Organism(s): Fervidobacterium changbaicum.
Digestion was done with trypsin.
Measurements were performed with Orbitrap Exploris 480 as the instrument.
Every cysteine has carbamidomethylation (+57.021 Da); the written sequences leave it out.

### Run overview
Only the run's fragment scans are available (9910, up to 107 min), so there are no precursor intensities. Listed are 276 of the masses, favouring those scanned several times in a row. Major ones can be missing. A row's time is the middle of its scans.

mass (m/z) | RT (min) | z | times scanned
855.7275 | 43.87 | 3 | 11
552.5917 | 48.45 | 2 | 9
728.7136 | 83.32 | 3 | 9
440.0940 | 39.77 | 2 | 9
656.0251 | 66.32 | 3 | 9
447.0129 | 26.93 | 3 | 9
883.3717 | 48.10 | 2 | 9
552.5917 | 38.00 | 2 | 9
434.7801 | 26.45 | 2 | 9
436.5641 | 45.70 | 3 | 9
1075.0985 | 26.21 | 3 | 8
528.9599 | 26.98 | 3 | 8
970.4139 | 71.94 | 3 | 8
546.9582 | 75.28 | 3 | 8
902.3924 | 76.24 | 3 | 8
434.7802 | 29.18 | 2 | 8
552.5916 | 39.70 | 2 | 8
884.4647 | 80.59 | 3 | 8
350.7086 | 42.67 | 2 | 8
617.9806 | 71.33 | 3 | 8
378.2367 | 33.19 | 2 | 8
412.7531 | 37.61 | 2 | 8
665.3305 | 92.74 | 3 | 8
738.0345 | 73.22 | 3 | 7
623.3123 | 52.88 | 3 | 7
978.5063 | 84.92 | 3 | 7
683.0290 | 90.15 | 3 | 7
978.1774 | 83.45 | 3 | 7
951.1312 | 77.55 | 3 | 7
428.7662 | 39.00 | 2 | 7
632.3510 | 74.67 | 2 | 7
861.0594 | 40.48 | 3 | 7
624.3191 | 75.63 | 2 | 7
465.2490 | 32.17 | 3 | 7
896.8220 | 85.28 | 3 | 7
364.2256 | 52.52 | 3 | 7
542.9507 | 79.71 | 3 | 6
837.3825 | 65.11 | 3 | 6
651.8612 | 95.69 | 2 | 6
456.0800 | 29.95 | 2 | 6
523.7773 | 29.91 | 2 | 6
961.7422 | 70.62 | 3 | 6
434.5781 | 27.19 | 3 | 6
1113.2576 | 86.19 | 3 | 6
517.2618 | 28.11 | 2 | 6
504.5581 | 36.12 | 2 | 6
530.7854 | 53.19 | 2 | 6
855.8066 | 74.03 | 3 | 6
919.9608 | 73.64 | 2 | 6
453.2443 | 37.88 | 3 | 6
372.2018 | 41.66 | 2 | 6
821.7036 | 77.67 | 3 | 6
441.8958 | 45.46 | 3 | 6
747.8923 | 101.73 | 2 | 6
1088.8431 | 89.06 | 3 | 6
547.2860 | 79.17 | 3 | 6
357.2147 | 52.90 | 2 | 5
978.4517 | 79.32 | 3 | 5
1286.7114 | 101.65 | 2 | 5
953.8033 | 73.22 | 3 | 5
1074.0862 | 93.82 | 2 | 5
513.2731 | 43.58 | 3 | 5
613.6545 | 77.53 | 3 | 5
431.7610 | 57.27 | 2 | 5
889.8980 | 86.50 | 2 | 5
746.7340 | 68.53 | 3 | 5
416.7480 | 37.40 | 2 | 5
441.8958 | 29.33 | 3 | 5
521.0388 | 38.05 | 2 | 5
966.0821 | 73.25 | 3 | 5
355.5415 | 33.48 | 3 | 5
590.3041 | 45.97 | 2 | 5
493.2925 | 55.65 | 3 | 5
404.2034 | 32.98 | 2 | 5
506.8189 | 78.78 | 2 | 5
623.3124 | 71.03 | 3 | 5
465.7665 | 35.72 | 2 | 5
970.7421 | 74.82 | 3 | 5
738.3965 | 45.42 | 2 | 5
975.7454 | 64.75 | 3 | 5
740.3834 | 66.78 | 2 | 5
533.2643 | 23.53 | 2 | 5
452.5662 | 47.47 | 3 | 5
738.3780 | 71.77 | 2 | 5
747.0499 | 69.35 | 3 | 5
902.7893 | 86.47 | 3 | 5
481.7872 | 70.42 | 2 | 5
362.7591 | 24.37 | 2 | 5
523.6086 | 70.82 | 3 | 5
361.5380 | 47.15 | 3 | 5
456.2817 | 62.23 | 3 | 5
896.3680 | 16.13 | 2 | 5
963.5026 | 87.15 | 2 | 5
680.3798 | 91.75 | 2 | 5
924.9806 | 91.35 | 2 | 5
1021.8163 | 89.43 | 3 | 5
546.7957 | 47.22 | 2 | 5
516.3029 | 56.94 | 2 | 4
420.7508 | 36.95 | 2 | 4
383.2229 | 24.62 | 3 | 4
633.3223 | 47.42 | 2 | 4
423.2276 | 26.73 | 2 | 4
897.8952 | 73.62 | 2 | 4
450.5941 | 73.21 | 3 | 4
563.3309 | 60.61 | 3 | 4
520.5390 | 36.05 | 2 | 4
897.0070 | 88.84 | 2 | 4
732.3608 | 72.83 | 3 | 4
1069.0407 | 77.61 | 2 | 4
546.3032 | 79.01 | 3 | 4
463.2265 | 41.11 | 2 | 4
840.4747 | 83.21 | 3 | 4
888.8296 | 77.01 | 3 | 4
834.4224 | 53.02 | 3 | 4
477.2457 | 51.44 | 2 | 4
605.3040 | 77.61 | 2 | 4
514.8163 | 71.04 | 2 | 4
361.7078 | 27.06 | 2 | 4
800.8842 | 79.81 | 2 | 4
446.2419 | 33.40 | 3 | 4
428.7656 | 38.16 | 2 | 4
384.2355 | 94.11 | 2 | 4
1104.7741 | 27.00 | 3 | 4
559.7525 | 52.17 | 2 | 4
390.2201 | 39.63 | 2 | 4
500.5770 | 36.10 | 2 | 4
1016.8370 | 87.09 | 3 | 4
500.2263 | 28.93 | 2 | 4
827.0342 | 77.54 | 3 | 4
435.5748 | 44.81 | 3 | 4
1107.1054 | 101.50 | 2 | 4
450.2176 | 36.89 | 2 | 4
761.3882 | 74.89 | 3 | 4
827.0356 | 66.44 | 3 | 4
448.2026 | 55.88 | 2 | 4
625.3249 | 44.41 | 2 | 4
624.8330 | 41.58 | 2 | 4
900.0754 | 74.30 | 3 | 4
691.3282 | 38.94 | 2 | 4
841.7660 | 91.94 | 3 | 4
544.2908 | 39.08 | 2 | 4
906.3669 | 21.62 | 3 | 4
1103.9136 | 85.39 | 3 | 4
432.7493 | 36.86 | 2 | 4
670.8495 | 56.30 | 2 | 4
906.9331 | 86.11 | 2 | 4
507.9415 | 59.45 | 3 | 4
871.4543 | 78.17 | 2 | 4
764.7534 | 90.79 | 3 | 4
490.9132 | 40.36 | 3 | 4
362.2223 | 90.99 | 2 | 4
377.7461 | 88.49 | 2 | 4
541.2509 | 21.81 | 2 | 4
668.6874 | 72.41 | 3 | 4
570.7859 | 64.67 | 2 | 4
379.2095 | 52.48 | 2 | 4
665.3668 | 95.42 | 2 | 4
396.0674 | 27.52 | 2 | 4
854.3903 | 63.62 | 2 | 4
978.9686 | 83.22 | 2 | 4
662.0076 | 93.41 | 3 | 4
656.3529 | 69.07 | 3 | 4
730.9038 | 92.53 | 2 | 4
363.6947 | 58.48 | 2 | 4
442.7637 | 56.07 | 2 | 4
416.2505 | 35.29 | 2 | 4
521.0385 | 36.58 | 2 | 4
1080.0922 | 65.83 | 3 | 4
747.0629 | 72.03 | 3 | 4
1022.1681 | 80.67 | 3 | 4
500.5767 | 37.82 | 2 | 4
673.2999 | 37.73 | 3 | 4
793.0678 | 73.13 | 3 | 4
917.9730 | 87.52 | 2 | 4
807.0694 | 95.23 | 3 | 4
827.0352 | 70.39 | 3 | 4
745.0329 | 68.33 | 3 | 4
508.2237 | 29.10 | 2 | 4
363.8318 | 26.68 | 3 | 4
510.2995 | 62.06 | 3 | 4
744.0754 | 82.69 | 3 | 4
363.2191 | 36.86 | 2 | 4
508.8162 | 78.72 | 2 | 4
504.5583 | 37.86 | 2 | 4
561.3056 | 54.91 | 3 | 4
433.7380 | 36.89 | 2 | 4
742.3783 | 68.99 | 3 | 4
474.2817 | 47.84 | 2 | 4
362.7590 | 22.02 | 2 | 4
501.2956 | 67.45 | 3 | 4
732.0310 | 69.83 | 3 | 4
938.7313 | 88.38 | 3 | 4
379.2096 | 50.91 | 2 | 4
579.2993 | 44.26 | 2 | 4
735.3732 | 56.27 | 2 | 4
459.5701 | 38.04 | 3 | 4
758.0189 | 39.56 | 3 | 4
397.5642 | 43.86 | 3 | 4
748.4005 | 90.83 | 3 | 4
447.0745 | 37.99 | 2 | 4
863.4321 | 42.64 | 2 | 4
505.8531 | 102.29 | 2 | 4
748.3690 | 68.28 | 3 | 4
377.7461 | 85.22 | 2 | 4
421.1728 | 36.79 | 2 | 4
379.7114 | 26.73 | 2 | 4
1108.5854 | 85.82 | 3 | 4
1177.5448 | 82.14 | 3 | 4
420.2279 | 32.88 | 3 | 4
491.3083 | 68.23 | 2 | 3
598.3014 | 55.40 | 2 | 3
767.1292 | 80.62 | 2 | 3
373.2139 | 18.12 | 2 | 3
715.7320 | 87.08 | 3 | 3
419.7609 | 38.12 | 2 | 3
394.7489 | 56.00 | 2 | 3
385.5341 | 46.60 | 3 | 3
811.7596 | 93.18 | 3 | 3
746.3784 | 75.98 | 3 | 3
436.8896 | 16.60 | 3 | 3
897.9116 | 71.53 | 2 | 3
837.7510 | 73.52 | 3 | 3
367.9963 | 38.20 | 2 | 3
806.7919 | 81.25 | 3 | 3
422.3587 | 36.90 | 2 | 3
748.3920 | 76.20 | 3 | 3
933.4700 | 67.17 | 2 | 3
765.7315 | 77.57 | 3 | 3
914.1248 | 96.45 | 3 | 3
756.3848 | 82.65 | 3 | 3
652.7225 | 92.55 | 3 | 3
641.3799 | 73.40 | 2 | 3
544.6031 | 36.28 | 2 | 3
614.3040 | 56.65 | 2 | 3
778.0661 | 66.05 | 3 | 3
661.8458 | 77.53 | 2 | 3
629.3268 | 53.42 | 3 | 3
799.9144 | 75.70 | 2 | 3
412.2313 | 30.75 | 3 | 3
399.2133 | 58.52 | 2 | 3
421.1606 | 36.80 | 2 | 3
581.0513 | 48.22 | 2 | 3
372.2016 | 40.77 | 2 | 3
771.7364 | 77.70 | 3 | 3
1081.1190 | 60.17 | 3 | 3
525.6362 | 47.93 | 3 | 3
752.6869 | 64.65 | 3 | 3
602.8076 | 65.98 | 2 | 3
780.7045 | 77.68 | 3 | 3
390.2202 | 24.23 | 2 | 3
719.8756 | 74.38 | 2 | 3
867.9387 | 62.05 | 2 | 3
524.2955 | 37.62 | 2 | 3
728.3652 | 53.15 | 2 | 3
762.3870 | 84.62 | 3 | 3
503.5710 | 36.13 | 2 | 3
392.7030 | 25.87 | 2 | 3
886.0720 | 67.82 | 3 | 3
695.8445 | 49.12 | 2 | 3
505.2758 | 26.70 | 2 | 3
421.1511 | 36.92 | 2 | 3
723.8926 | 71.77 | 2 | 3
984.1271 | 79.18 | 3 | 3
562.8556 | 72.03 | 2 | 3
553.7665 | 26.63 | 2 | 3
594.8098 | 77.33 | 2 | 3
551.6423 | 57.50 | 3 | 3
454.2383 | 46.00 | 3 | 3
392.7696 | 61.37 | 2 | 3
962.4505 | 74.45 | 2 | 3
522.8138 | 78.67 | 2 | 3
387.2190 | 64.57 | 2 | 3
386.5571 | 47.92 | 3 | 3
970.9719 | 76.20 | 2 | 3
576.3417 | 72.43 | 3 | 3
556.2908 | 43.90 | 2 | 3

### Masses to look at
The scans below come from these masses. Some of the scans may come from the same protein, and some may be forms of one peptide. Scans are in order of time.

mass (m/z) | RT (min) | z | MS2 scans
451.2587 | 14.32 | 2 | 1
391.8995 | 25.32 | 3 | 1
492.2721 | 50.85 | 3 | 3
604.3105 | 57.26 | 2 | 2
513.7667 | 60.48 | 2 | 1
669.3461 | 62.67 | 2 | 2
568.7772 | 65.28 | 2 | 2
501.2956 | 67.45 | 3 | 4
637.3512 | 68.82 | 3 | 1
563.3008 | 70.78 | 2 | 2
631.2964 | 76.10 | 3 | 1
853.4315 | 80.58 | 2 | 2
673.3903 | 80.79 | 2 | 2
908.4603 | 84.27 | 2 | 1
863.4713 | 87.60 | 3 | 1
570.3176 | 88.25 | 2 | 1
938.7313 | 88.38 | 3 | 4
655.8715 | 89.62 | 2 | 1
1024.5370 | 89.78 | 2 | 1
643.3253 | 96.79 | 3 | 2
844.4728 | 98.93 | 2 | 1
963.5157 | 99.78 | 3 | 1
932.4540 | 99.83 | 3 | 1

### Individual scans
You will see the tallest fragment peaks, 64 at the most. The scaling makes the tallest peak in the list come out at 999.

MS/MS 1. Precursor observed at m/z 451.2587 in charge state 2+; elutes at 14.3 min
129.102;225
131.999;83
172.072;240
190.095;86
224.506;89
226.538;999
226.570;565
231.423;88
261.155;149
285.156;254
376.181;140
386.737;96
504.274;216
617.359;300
Proposed peptide: NGLIKDGGK (high, 99%)
Identified fragments:
mz,ion
261.155,y3+
376.181,y4+
504.274,y5+
617.359,y6+
172.072,b2+
285.156,b3+
129.102,y1-H2O+

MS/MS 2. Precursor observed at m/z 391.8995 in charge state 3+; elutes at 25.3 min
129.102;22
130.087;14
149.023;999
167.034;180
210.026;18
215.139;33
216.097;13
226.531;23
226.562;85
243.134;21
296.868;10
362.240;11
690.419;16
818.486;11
Proposed peptide: KEDKPTISKK (low, 60%) or anything else (low, 40%)
Identified fragments:
mz,ion
362.240,y3+
129.102,y1-H2O+
130.087,y1-NH3+

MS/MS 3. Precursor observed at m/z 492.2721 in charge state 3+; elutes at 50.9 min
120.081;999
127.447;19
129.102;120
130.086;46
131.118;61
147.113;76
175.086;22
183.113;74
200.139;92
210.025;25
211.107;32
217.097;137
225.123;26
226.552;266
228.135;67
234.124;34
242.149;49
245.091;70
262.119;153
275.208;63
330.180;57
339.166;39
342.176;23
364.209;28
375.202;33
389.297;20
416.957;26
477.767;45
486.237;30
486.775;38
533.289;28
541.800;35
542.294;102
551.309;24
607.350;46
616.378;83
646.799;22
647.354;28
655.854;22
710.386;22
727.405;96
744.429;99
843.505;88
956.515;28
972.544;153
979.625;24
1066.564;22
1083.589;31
Proposed peptide: FNLQEVQNNLKK (high, 99%)
Identified fragments:
mz,ion
147.113,y1+
275.208,y2+
616.378,y5+
744.429,y6+
843.505,y7+
972.544,y8+
486.775,y8++
607.350,y10++
262.119,b2+
375.202,b3+
129.102,y1-H2O+
130.086,y1-NH3+
727.405,y6-NH3+
364.209,y6-NH3++
477.767,y8-H2O++
1083.589,y9-NH3+
541.800,y9-H2O++
542.294,y9-NH3++
245.091,b2-NH3+
486.237,b4-NH3+
655.854,b11-H2O++
234.124,a2+
200.139,internal NL-CO
228.135,internal NL
242.149,internal LQ
342.176,internal VQN
120.081,immonium F

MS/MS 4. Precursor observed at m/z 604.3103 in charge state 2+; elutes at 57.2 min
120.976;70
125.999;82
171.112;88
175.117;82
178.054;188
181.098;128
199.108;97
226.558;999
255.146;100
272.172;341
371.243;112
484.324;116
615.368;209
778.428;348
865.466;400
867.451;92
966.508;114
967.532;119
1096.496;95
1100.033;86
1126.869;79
Proposed peptide: SGPTSYMLVPR (high, 99%)
Identified fragments:
mz,ion
175.117,y1+
272.172,y2+
371.243,y3+
484.324,y4+
615.368,y5+
778.428,y6+
865.466,y7+
966.508,y8+
255.146,y2-NH3+
171.112,internal PT-CO
181.098,internal PT-H2O
199.108,internal PT

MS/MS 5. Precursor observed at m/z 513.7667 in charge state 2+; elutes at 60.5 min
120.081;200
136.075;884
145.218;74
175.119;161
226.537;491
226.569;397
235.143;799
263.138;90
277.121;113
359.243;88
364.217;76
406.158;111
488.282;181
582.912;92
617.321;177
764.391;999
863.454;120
Proposed peptide: YVFEELAR (high, 99%)
Identified fragments:
mz,ion
175.119,y1+
359.243,y3+
488.282,y4+
617.321,y5+
764.391,y6+
863.454,y7+
263.138,b2+
235.143,a2+
406.158,internal FEE
120.081,immonium F
136.075,immonium Y

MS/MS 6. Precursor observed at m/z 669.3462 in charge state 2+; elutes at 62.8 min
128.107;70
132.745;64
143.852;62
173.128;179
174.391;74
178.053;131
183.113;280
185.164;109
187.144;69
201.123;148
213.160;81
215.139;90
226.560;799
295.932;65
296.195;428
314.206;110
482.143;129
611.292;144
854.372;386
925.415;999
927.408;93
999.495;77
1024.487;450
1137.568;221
Proposed peptide: VTLVANESYWR (high, 99%)
Identified fragments:
mz,ion
611.292,y4+
854.372,y6+
925.415,y7+
1024.487,y8+
1137.568,y9+
201.123,b2+
314.206,b3+
183.113,b2-H2O+
296.195,b3-H2O+
173.128,a2+
185.164,internal LV-CO
187.144,internal TL-CO
213.160,internal LV
215.139,internal TL

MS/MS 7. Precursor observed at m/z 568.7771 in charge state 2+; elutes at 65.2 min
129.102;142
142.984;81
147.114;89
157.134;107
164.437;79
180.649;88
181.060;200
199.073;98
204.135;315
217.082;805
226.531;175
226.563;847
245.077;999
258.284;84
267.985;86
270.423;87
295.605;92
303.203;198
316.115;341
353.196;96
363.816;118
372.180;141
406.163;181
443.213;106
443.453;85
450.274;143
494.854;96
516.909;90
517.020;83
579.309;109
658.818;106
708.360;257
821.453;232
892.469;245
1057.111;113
Proposed peptide: DEALEEFVGK (high, 99%)
Identified fragments:
mz,ion
147.114,y1+
204.135,y2+
303.203,y3+
450.274,y4+
579.309,y5+
708.360,y6+
821.453,y7+
892.469,y8+
245.077,b2+
316.115,b3+
129.102,y1-H2O+
217.082,a2+
372.180,internal LEE
406.163,internal EEF
443.213,internal EALE

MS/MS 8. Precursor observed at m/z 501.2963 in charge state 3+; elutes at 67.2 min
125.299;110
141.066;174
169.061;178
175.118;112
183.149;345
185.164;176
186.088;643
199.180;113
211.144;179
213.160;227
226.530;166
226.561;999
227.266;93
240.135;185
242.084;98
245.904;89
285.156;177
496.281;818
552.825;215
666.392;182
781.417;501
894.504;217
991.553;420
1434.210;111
Proposed peptide: ANVLLPLDTYVKR (high, 99%)
Identified fragments:
mz,ion
175.118,y1+
666.392,y5+
781.417,y6+
894.504,y7+
991.553,y8+
496.281,y8++
552.825,y9++
186.088,b2+
285.156,b3+
169.061,b2-NH3+
183.149,internal LP-CO
185.164,internal VL-CO
211.144,internal LP
213.160,internal VL

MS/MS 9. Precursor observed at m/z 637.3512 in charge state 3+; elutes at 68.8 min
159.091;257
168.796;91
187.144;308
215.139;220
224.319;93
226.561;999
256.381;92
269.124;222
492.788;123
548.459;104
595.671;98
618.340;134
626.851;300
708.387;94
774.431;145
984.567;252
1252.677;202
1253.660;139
Proposed peptide: ITISGWPGNPIEEGAIKK (low, 60%) or anything else (low, 40%)
Identified fragments:
mz,ion
774.431,y7+
984.567,y9+
492.788,y9++
1252.677,y12+
626.851,y12++
215.139,b2+
618.340,y12-NH3++
187.144,a2+
269.124,internal PGN
159.091,immonium W

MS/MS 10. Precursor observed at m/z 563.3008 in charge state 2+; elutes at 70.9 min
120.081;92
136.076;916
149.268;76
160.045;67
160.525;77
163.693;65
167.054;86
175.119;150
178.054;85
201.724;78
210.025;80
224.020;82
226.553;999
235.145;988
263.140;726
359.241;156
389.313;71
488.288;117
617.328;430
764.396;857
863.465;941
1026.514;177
Against scan 5, the neutral mass is about 99.07 Da heavier. Recurring here: scan 5's y1+, y3+, y4+, y5+, y6+ and y7+.
Proposed peptide: VYVFEELAR (high, 99%)
Identified fragments:
mz,ion
175.119,y1+
359.241,y3+
488.288,y4+
617.328,y5+
764.396,y6+
863.465,y7+
263.140,b2+
235.145,a2+
120.081,immonium F
136.076,immonium Y

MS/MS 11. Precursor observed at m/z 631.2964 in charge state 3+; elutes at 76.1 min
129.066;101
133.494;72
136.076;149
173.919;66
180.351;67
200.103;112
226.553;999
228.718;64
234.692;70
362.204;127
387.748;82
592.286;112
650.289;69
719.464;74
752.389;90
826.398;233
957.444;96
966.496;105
Proposed peptide: GAAYTTVGDVMSFTETNK (fairly high, 90%)
Identified fragments:
mz,ion
362.204,y3+
826.398,y7+
957.444,y8+
129.066,b2+
200.103,b3+
136.076,immonium Y

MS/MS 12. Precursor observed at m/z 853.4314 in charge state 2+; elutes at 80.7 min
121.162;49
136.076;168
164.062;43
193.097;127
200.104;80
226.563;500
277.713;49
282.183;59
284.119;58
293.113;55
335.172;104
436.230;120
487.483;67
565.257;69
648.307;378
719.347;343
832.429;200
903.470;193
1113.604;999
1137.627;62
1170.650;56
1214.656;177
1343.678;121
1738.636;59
Proposed peptide: AAGYETPLALAPDFNR (high, 99%)
Identified fragments:
mz,ion
436.230,y3+
648.307,y5+
719.347,y6+
832.429,y7+
903.470,y8+
1113.604,y10+
1214.656,y11+
1343.678,y12+
200.104,b3+
282.183,internal PLA
293.113,internal YE
136.076,immonium Y

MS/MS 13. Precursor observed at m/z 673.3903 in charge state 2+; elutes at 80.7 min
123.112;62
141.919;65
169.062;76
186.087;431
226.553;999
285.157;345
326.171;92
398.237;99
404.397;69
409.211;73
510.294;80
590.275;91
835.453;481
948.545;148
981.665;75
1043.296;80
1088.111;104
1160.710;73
Compared with scan 8, the neutral mass is about 156.10 Da lighter. Shared peaks include scan 8's b2+ and b3+. Moved by the same mass: that scan's y5+ to 510.294 (y4+ here), y8+ to 835.453 (y7+ here).
Proposed peptide: ANVLLPLDTYVK (fairly high, 90%)
Identified fragments:
mz,ion
510.294,y4+
835.453,y7+
948.545,y8+
1160.710,y10+
186.087,b2+
285.157,b3+
398.237,b4+
169.062,b2-NH3+
326.171,internal PLD

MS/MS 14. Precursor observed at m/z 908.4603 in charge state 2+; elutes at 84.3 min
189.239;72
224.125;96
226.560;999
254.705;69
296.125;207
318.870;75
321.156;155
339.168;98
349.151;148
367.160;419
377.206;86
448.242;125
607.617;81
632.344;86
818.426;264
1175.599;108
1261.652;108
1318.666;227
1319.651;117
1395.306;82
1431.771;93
Proposed peptide: EPSALGSGWLGEAIATEK (fairly high, 90%)
Identified fragments:
mz,ion
377.206,y3+
448.242,y4+
818.426,y8+
1261.652,y12+
1318.666,y13+
1431.771,y14+
296.125,b3-H2O+
367.160,b4-H2O+

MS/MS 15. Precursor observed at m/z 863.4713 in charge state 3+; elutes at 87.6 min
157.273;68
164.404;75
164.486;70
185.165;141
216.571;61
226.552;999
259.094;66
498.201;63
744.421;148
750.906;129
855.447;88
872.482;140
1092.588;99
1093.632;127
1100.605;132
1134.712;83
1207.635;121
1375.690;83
Proposed peptide: VIDFYKQVVDPAIEVQGDNVVIK (low, 60%) or anything else (low, 40%)
Identified fragments:
mz,ion
744.421,y7+
872.482,y8+
1100.605,y10+
1092.588,b9+
1207.635,b10+
855.447,y8-NH3+
185.165,a2+

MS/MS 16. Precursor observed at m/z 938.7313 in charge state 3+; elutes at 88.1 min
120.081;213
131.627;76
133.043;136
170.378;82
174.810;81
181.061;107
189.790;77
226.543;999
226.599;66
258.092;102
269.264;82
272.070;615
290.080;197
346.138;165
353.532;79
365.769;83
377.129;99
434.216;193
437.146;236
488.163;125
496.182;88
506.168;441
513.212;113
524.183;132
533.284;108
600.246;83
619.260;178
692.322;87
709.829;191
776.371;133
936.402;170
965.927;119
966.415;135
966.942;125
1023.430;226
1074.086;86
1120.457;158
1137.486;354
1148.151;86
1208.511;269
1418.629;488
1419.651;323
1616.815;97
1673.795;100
Proposed peptide: no peptide assigned

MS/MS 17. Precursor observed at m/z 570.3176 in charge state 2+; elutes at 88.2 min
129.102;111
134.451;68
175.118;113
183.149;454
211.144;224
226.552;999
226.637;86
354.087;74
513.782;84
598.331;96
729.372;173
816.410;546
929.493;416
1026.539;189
Proposed peptide: LPLSMFYLR (high, 99%)
Identified fragments:
mz,ion
175.118,y1+
598.331,y4+
729.372,y5+
816.410,y6+
929.493,y7+
1026.539,y8+
513.782,y8++
211.144,b2+
183.149,a2+

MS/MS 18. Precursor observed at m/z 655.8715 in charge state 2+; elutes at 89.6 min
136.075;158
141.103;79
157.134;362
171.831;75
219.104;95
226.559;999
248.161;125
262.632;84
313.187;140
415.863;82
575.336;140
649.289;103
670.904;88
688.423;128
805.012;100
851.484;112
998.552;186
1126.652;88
Proposed peptide: AIQFYIDLVTK (low, 50%) or ALQFYIDLVTK (low, 50%)
I/L variants: identical fragment masses.
Identified fragments for the leading candidate:
mz,ion
248.161,y2+
575.336,y5+
688.423,y6+
851.484,y7+
998.552,y8+
313.187,b3+
157.134,a2+
136.075,immonium Y

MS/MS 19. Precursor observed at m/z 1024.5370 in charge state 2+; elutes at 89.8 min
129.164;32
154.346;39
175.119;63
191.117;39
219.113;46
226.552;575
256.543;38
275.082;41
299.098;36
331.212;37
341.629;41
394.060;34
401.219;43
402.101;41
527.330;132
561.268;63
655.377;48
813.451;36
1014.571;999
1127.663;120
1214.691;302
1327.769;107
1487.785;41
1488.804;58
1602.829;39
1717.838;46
Proposed peptide: FAIDNCISIPVYQPVGVR (high, 98%)
Identified fragments:
mz,ion
175.119,y1+
331.212,y3+
527.330,y5+
1014.571,y9+
1127.663,y10+
1214.691,y11+
1327.769,y12+
1487.785,y13+
219.113,b2+
561.268,b5+
1717.838,b15+
191.117,a2+
275.082,internal NC

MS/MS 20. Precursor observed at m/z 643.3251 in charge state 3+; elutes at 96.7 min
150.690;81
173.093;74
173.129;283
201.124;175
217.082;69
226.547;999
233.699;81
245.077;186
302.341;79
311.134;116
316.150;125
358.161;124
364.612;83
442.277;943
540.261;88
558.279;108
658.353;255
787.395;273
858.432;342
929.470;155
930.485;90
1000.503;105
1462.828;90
Proposed peptide: SLDELIEQAAAETDPAVR (high, 99%)
Identified fragments:
mz,ion
442.277,y4+
658.353,y6+
787.395,y7+
858.432,y8+
929.470,y9+
1000.503,y10+
201.124,b2+
316.150,b3+
558.279,b5+
540.261,b5-H2O+
173.129,a2+
217.082,internal TD
245.077,internal DE
358.161,internal LDE

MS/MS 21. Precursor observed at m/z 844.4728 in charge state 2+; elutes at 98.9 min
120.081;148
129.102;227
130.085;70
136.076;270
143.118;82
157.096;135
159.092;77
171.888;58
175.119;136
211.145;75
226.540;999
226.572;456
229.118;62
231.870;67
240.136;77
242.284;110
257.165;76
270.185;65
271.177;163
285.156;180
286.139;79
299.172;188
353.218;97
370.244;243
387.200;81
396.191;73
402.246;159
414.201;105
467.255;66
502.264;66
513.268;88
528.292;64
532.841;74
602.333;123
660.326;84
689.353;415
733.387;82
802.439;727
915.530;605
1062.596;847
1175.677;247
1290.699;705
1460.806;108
Proposed peptide: VGAGIDLFILSAEAGVR (high, 99%)
Identified fragments:
mz,ion
175.119,y1+
402.246,y4+
602.333,y6+
689.353,y7+
802.439,y8+
915.530,y9+
1062.596,y10+
1175.677,y11+
1290.699,y12+
1460.806,y14+
157.096,b2+
285.156,b4+
513.268,b6+
257.165,y2-NH3+
129.102,a2+
229.118,internal ID
286.139,internal GID
299.172,internal GAGI
120.081,immonium F

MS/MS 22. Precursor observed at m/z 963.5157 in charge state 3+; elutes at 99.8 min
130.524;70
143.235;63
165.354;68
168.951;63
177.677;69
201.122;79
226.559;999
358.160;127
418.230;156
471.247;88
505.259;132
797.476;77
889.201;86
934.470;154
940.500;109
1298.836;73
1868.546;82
Proposed peptide: DIEIIENIPTLSVTVVAFGWSVSPSSK (low, 60%) or anything else (low, 40%)
Identified fragments:
mz,ion
418.230,y4+
505.259,y5+
934.470,y9+
358.160,b3+
471.247,b4+
940.500,b8+
201.122,a2+

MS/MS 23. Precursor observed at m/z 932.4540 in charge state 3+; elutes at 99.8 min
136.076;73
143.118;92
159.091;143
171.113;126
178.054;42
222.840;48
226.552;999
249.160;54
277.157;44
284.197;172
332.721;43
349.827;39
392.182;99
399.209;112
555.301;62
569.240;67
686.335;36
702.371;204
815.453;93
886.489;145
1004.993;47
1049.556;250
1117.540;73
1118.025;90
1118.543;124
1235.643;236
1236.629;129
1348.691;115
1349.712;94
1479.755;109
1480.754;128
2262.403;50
Proposed peptide: GLLYDPEGGPMWMLWYAIFGVHSR (high, 99%)
Identified fragments:
mz,ion
399.209,y3+
555.301,y5+
702.371,y6+
815.453,y7+
886.489,y8+
1049.556,y9+
1235.643,y10+
1479.755,y12+
1117.540,y19++
171.113,b2+
284.197,b3+
143.118,a2+
249.160,internal LY-CO
277.157,internal LY
392.182,internal LYD
569.240,internal PEGGPM
136.076,immonium Y
159.091,immonium W
1480.754,y12+ isotope

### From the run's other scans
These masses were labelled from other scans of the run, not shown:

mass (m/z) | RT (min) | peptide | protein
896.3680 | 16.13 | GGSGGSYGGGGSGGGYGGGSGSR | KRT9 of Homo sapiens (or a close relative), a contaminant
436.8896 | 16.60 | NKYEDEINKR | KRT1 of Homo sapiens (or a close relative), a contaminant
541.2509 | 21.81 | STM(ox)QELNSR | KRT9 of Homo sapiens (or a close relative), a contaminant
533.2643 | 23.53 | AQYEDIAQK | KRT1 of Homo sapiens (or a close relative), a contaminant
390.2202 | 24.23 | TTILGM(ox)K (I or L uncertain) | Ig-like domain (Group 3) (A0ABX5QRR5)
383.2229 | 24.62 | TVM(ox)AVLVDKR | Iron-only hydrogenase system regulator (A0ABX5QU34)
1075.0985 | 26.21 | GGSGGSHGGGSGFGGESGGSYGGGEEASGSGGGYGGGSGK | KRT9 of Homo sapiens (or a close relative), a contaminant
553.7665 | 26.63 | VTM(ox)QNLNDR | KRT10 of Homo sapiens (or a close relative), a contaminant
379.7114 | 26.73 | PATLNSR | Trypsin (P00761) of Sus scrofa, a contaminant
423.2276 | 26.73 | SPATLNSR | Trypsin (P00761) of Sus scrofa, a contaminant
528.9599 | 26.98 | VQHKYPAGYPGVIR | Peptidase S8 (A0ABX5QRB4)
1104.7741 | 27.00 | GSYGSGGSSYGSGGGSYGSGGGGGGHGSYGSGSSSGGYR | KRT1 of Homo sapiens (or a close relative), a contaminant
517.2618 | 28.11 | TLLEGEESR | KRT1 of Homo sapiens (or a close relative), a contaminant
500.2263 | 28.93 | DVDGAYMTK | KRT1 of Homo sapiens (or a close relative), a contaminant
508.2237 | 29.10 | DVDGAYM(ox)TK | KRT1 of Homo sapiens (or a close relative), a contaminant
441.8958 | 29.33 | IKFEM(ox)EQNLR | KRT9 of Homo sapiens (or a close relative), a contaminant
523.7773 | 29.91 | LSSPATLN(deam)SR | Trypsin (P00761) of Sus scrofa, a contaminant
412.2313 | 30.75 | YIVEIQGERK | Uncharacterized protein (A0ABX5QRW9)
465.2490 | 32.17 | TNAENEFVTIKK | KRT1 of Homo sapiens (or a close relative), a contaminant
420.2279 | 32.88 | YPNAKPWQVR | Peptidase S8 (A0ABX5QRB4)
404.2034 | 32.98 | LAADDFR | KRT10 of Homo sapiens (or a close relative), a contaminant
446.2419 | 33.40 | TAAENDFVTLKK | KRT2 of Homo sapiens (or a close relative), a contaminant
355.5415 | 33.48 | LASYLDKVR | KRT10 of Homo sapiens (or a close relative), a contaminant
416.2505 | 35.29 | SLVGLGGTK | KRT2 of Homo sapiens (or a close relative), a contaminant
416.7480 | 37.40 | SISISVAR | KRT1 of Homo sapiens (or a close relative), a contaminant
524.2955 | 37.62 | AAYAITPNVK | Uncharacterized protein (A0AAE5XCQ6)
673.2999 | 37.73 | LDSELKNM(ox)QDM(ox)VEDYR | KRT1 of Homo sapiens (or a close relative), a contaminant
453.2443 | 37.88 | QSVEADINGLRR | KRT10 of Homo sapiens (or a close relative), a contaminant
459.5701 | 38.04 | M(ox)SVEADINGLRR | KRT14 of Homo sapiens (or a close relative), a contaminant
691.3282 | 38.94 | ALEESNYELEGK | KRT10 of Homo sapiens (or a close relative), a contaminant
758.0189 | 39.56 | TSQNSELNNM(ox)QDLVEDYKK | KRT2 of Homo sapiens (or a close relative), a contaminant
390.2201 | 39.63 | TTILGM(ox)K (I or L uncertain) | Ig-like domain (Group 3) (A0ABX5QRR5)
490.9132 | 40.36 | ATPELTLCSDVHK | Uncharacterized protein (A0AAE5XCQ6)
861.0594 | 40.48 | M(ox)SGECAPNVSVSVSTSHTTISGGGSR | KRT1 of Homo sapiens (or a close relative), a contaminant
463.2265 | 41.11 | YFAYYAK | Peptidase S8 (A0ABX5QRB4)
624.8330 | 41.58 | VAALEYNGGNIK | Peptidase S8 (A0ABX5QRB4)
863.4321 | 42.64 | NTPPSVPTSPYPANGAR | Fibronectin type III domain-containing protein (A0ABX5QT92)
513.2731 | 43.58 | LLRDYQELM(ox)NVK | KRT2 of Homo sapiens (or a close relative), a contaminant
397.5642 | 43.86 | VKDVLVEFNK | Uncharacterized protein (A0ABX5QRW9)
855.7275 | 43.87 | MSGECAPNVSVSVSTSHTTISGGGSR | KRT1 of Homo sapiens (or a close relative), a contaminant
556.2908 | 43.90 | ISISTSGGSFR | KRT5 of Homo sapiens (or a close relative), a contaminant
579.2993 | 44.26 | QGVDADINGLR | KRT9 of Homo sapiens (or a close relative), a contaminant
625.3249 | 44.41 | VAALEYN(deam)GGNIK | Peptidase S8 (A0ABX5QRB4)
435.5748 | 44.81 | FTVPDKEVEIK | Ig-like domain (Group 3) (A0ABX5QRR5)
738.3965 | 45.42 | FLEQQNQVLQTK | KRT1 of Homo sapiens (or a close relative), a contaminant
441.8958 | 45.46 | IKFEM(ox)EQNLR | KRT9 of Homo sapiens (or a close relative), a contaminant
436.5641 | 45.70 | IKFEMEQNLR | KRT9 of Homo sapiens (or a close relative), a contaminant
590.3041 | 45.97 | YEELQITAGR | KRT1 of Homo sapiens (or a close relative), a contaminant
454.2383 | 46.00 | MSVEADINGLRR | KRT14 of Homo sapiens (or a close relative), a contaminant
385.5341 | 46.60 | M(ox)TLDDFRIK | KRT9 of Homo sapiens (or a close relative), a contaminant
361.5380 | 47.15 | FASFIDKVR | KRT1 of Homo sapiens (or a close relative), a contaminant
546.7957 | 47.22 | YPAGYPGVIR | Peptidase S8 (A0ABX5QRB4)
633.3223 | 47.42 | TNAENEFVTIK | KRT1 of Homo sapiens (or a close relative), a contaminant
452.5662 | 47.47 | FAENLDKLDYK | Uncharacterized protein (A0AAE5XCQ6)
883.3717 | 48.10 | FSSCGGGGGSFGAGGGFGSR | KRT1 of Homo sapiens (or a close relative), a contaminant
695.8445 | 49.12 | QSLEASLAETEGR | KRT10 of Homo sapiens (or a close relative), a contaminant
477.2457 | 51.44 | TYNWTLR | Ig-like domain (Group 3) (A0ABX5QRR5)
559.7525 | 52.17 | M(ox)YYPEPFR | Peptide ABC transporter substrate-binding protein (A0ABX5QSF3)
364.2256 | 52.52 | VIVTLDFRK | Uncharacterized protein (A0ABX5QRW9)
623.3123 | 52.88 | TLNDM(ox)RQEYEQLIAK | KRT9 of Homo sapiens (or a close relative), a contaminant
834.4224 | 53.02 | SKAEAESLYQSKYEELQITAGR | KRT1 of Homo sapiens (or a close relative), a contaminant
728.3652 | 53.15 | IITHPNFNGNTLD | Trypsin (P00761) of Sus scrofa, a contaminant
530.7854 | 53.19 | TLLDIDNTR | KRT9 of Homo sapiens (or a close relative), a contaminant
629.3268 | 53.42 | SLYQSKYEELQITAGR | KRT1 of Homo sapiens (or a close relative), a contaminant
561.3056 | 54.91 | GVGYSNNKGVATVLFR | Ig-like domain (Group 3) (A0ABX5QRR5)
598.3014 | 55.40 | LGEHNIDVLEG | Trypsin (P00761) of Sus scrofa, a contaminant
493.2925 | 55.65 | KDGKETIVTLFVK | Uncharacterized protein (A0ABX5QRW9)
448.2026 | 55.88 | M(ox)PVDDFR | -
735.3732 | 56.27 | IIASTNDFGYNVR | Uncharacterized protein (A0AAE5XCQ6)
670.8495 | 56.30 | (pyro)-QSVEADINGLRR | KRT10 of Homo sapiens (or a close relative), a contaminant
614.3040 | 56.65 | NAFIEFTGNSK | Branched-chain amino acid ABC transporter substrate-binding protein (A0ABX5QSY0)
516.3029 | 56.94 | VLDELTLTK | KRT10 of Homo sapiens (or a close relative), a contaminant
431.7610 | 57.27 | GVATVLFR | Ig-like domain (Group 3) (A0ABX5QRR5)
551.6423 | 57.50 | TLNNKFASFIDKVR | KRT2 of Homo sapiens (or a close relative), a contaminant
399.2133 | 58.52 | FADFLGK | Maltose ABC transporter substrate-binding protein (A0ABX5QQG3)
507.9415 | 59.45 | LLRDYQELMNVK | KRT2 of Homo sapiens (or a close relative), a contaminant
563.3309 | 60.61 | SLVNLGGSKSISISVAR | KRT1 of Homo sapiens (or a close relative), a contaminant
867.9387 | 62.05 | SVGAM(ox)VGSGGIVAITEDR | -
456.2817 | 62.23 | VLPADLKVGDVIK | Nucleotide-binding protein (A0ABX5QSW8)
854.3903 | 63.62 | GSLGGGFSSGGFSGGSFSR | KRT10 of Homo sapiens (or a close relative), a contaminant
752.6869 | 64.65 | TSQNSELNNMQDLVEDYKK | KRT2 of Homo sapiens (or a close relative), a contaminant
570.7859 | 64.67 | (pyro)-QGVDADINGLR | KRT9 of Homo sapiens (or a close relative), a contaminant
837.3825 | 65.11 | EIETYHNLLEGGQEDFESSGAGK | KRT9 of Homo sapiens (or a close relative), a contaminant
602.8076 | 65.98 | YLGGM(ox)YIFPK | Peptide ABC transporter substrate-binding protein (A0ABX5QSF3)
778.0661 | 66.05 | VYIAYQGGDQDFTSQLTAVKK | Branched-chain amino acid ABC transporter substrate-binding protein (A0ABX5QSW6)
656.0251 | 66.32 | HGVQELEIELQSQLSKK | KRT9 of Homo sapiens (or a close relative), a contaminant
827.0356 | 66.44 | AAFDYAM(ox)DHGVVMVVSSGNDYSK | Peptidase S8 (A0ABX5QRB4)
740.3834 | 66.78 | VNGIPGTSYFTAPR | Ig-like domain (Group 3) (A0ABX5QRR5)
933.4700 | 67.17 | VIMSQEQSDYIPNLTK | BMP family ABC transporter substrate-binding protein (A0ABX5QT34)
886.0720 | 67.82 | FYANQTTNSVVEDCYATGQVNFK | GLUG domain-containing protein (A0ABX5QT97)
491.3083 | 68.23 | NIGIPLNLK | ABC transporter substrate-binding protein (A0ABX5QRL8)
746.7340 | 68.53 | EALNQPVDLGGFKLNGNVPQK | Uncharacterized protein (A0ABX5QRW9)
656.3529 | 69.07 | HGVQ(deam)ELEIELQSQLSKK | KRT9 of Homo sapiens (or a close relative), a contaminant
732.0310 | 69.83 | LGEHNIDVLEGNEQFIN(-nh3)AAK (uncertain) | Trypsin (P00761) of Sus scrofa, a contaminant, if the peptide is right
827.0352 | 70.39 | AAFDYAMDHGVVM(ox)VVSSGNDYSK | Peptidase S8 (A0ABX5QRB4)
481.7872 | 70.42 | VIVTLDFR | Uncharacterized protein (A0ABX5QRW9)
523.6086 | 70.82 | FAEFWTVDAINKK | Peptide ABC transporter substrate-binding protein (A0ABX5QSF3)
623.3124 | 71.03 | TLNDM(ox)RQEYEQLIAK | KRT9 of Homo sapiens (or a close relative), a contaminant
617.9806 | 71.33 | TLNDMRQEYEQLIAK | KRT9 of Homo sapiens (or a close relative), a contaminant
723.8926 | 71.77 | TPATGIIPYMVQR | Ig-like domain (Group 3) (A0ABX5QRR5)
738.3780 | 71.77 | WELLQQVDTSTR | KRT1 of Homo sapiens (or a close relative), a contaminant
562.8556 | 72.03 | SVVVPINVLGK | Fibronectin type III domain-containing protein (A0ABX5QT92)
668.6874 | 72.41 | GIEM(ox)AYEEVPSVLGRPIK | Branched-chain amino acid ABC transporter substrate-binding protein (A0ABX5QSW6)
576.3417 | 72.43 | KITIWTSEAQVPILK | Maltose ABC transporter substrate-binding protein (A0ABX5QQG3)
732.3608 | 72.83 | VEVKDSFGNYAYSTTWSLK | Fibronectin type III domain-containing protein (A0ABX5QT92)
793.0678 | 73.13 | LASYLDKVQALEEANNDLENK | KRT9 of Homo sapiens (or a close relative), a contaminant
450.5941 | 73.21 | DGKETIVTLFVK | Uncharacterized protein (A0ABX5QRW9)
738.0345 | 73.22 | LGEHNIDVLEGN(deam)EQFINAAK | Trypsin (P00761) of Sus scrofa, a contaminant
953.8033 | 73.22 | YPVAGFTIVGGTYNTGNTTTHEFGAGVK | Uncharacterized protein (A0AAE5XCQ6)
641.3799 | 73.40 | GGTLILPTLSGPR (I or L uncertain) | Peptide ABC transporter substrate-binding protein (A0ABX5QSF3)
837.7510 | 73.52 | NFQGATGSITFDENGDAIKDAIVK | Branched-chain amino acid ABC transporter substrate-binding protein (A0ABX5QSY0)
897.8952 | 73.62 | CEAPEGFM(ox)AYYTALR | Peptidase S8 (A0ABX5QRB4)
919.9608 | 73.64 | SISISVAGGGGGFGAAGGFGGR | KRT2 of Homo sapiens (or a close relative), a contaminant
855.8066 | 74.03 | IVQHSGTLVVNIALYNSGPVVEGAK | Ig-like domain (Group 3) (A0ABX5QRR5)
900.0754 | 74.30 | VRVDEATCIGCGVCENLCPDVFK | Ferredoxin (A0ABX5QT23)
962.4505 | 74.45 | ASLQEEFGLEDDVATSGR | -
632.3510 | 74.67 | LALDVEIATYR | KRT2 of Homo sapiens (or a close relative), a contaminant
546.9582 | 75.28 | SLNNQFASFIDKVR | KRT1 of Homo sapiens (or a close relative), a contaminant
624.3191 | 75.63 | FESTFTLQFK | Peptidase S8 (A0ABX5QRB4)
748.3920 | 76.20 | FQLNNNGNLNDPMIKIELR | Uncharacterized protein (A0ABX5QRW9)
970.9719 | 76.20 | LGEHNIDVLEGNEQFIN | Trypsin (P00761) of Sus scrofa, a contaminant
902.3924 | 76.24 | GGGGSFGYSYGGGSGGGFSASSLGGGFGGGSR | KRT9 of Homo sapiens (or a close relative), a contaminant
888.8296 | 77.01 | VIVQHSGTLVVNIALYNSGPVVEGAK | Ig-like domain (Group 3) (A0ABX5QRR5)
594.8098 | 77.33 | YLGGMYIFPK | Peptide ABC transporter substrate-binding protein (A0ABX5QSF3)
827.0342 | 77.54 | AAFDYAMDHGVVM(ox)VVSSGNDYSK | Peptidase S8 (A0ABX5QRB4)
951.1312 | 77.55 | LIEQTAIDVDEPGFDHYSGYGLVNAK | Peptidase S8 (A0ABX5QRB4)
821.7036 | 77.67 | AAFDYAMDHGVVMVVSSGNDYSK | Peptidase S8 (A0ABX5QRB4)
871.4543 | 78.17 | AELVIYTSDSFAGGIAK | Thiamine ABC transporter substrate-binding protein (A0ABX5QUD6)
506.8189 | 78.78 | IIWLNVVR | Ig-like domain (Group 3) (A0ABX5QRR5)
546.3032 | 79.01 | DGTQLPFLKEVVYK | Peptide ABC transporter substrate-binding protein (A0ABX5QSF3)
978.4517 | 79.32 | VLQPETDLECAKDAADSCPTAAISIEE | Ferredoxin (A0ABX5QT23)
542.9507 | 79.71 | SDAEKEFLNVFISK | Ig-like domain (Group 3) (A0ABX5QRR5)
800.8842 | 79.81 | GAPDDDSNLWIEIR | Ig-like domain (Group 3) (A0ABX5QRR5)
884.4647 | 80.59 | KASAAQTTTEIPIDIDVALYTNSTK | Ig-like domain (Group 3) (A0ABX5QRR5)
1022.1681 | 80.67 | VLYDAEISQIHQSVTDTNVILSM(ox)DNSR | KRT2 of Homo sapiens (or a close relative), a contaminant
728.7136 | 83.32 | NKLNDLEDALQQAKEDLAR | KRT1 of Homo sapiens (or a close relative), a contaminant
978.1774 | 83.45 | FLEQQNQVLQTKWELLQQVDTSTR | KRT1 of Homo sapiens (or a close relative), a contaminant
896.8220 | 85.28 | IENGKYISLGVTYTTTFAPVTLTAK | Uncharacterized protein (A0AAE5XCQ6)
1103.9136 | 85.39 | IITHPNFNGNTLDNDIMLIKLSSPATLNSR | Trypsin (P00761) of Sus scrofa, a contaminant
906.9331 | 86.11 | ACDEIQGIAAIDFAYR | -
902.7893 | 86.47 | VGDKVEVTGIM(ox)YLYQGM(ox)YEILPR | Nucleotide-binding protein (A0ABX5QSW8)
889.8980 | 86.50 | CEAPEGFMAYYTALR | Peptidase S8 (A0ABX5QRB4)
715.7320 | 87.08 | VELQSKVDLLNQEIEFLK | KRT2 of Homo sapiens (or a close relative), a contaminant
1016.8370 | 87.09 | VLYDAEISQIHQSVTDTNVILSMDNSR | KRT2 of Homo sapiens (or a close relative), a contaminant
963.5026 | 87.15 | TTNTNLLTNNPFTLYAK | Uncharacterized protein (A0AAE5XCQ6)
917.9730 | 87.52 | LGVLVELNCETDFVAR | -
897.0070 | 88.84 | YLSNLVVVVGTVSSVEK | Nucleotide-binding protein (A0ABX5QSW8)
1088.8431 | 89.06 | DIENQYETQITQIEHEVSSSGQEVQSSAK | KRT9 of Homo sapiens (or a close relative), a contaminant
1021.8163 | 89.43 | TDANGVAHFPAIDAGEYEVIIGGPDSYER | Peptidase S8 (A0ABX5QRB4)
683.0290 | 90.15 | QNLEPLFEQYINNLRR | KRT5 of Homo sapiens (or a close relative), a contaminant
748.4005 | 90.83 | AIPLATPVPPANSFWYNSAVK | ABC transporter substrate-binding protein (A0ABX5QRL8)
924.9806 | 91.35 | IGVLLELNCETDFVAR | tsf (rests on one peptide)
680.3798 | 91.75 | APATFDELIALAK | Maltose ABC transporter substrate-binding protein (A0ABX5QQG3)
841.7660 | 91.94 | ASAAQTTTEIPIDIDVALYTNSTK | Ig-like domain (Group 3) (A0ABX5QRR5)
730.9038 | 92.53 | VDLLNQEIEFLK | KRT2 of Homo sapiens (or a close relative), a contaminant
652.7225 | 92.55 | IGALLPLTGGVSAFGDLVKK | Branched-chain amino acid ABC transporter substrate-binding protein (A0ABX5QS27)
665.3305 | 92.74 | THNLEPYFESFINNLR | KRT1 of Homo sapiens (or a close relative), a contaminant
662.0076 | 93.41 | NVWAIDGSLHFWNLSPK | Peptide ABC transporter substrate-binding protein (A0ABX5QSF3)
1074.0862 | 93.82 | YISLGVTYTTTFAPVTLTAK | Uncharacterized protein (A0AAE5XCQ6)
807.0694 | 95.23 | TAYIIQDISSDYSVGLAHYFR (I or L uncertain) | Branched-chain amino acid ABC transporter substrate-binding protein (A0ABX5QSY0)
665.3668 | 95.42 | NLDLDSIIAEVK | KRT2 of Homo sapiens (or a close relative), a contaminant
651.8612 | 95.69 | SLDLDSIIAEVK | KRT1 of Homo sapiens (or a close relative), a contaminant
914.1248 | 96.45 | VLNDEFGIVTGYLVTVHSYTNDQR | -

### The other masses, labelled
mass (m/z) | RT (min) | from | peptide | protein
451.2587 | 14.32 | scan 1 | NGLIKDGGK | ABC transporter substrate-binding protein (A0ABX5QTY2)
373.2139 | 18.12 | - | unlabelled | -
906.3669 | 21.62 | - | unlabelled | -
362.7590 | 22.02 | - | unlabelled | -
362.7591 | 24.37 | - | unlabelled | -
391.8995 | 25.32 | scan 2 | KEDKPTISKK (uncertain) | -
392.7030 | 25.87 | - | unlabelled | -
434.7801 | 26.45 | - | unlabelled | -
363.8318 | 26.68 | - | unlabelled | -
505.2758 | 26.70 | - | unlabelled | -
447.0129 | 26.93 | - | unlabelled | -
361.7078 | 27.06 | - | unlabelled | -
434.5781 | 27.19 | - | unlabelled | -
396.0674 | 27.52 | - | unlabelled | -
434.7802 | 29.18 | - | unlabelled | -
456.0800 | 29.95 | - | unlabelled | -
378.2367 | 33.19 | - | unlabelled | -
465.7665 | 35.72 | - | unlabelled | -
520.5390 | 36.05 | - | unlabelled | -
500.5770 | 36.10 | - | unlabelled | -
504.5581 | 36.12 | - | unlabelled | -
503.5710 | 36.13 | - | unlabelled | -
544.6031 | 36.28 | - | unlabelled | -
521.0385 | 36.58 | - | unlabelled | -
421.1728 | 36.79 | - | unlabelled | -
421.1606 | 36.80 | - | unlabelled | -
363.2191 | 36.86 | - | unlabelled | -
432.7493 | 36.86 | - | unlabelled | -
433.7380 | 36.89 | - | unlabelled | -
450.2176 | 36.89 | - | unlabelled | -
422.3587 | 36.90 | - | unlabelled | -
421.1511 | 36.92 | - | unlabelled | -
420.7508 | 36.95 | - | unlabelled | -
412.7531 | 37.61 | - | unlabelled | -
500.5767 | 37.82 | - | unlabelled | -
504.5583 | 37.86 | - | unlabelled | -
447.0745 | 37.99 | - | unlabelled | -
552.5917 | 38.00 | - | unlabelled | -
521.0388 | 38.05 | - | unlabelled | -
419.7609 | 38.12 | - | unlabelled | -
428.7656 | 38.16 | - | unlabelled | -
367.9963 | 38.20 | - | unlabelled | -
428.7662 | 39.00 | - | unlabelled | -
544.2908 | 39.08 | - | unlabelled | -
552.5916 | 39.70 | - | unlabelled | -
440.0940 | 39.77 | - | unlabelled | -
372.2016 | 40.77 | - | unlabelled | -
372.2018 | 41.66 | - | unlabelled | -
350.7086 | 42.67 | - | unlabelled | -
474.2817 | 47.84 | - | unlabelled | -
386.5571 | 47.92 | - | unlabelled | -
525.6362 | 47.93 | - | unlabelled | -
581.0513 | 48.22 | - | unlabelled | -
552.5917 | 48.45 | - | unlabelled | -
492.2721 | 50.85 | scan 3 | FNLQEVQNNLKK | ABC transporter substrate-binding protein (A0ABX5QTY2)
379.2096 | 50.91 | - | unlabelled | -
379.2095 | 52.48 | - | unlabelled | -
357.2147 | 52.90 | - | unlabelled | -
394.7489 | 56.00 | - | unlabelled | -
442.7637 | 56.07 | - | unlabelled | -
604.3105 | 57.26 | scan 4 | SGPTSYMLVPR | DUF4382 domain-containing protein (A0ABX5QQ84)
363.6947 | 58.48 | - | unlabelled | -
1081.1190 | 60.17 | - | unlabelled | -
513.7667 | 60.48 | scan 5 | YVFEELAR | ABC transporter substrate-binding protein (A0ABX5QRX1)
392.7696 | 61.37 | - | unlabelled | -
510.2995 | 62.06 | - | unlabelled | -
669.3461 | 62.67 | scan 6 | VTLVANESYWR | ABC transporter substrate-binding protein (A0ABX5QTY2)
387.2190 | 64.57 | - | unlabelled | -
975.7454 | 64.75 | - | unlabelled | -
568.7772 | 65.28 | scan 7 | DEALEEFVGK | ABC transporter substrate-binding protein (A0ABX5QTY2)
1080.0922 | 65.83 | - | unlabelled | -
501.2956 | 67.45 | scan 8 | ANVLLPLDTYVKR | ABC transporter substrate-binding protein (A0ABX5QRX1)
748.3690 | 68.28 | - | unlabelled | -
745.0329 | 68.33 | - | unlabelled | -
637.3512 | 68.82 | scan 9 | ITISGWPGNPIEEGAIKK (uncertain) | ABC transporter substrate-binding protein (A0ABX5QRX1), if the peptide is right
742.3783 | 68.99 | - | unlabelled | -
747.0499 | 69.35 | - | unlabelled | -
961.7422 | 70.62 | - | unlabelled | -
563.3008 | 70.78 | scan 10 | VYVFEELAR | ABC transporter substrate-binding protein (A0ABX5QRX1)
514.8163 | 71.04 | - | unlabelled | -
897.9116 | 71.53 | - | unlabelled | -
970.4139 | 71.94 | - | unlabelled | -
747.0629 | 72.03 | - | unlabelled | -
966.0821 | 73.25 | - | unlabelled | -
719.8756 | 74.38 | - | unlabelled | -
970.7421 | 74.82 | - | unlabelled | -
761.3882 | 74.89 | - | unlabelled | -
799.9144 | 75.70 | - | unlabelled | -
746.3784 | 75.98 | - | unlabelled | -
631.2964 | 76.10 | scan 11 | GAAYTTVGDVMSFTETNK | Uncharacterized protein (A0AAE6CEC7)
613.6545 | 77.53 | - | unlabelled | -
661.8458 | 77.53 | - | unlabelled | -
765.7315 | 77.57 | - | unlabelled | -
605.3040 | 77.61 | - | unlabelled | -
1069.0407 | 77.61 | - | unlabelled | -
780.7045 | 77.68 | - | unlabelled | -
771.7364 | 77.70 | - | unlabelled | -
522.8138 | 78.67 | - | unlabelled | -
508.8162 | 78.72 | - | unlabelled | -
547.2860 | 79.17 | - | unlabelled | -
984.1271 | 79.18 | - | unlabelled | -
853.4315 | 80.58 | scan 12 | AAGYETPLALAPDFNR | ABC transporter substrate-binding protein (A0ABX5QRX1)
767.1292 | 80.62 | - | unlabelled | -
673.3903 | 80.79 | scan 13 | ANVLLPLDTYVK | ABC transporter substrate-binding protein (A0ABX5QRX1)
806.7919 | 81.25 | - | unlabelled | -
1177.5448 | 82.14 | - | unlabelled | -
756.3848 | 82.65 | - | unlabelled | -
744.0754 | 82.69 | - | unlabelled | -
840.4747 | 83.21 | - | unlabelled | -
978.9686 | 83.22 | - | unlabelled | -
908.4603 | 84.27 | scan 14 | EPSALGSGWLGEAIATEK | ABC transporter substrate-binding protein (A0ABX5QRX1)
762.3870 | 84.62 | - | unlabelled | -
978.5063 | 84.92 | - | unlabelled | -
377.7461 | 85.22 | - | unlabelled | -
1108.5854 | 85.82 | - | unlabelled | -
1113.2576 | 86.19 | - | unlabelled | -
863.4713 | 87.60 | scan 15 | VIDFYKQVVDPAIEVQGDNVVIK (uncertain) | ABC transporter substrate-binding protein (A0ABX5QTY2), if the peptide is right
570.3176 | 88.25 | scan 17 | LPLSMFYLR | Uncharacterized protein (A0AAE6CEC7)
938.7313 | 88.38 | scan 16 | unlabelled | -
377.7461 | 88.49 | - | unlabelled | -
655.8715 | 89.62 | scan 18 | AIQFYIDLVTK (I or L uncertain) | ABC transporter substrate-binding protein (A0ABX5QRX1)
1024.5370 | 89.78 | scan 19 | FAIDNCISIPVYQPVGVR | ABC transporter substrate-binding protein (A0ABX5QTY2)
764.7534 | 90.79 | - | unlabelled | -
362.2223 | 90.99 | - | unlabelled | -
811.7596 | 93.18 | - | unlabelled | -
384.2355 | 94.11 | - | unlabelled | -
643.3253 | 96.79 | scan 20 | SLDELIEQAAAETDPAVR | ABC transporter substrate-binding protein (A0ABX5QTY2)
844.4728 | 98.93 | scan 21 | VGAGIDLFILSAEAGVR | Uncharacterized protein (A0AAE6CEC7)
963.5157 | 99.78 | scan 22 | DIEIIENIPTLSVTVVAFGWSVSPSSK (uncertain) | ABC transporter substrate-binding protein (A0ABX5QTY2), if the peptide is right
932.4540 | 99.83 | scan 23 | GLLYDPEGGPMWMLWYAIFGVHSR | ABC transporter substrate-binding protein (A0ABX5QTY2)
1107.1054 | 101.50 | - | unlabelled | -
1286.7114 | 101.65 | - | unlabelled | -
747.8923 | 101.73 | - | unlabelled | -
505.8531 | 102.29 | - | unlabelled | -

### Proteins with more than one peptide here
- Scans 1, 3, 6, 7, 19, 20 and 23: 7 peptides of ABC transporter substrate-binding protein (CBS1_09695, A0ABX5QTY2). These scans cover residues 82-90, 120-153, 270-280, 419-430, 545-562 and 572-589 of its 616 residues. Scans 15 and 22 may belong here too.
- Scans 5, 8, 10, 12, 13, 14 and 18: 7 peptides of ABC transporter substrate-binding protein (CBS1_05495, A0ABX5QRX1). These scans cover residues 87-108, 175-190, 219-229 and 235-252 of its 406 residues. Scan 9 may belong here too.
- Scans 11, 17 and 21: 3 peptides of Uncharacterized protein (CBS1_09925, A0AAE6CEC7). These scans cover residues 79-105 and 112-128 of its 155 residues.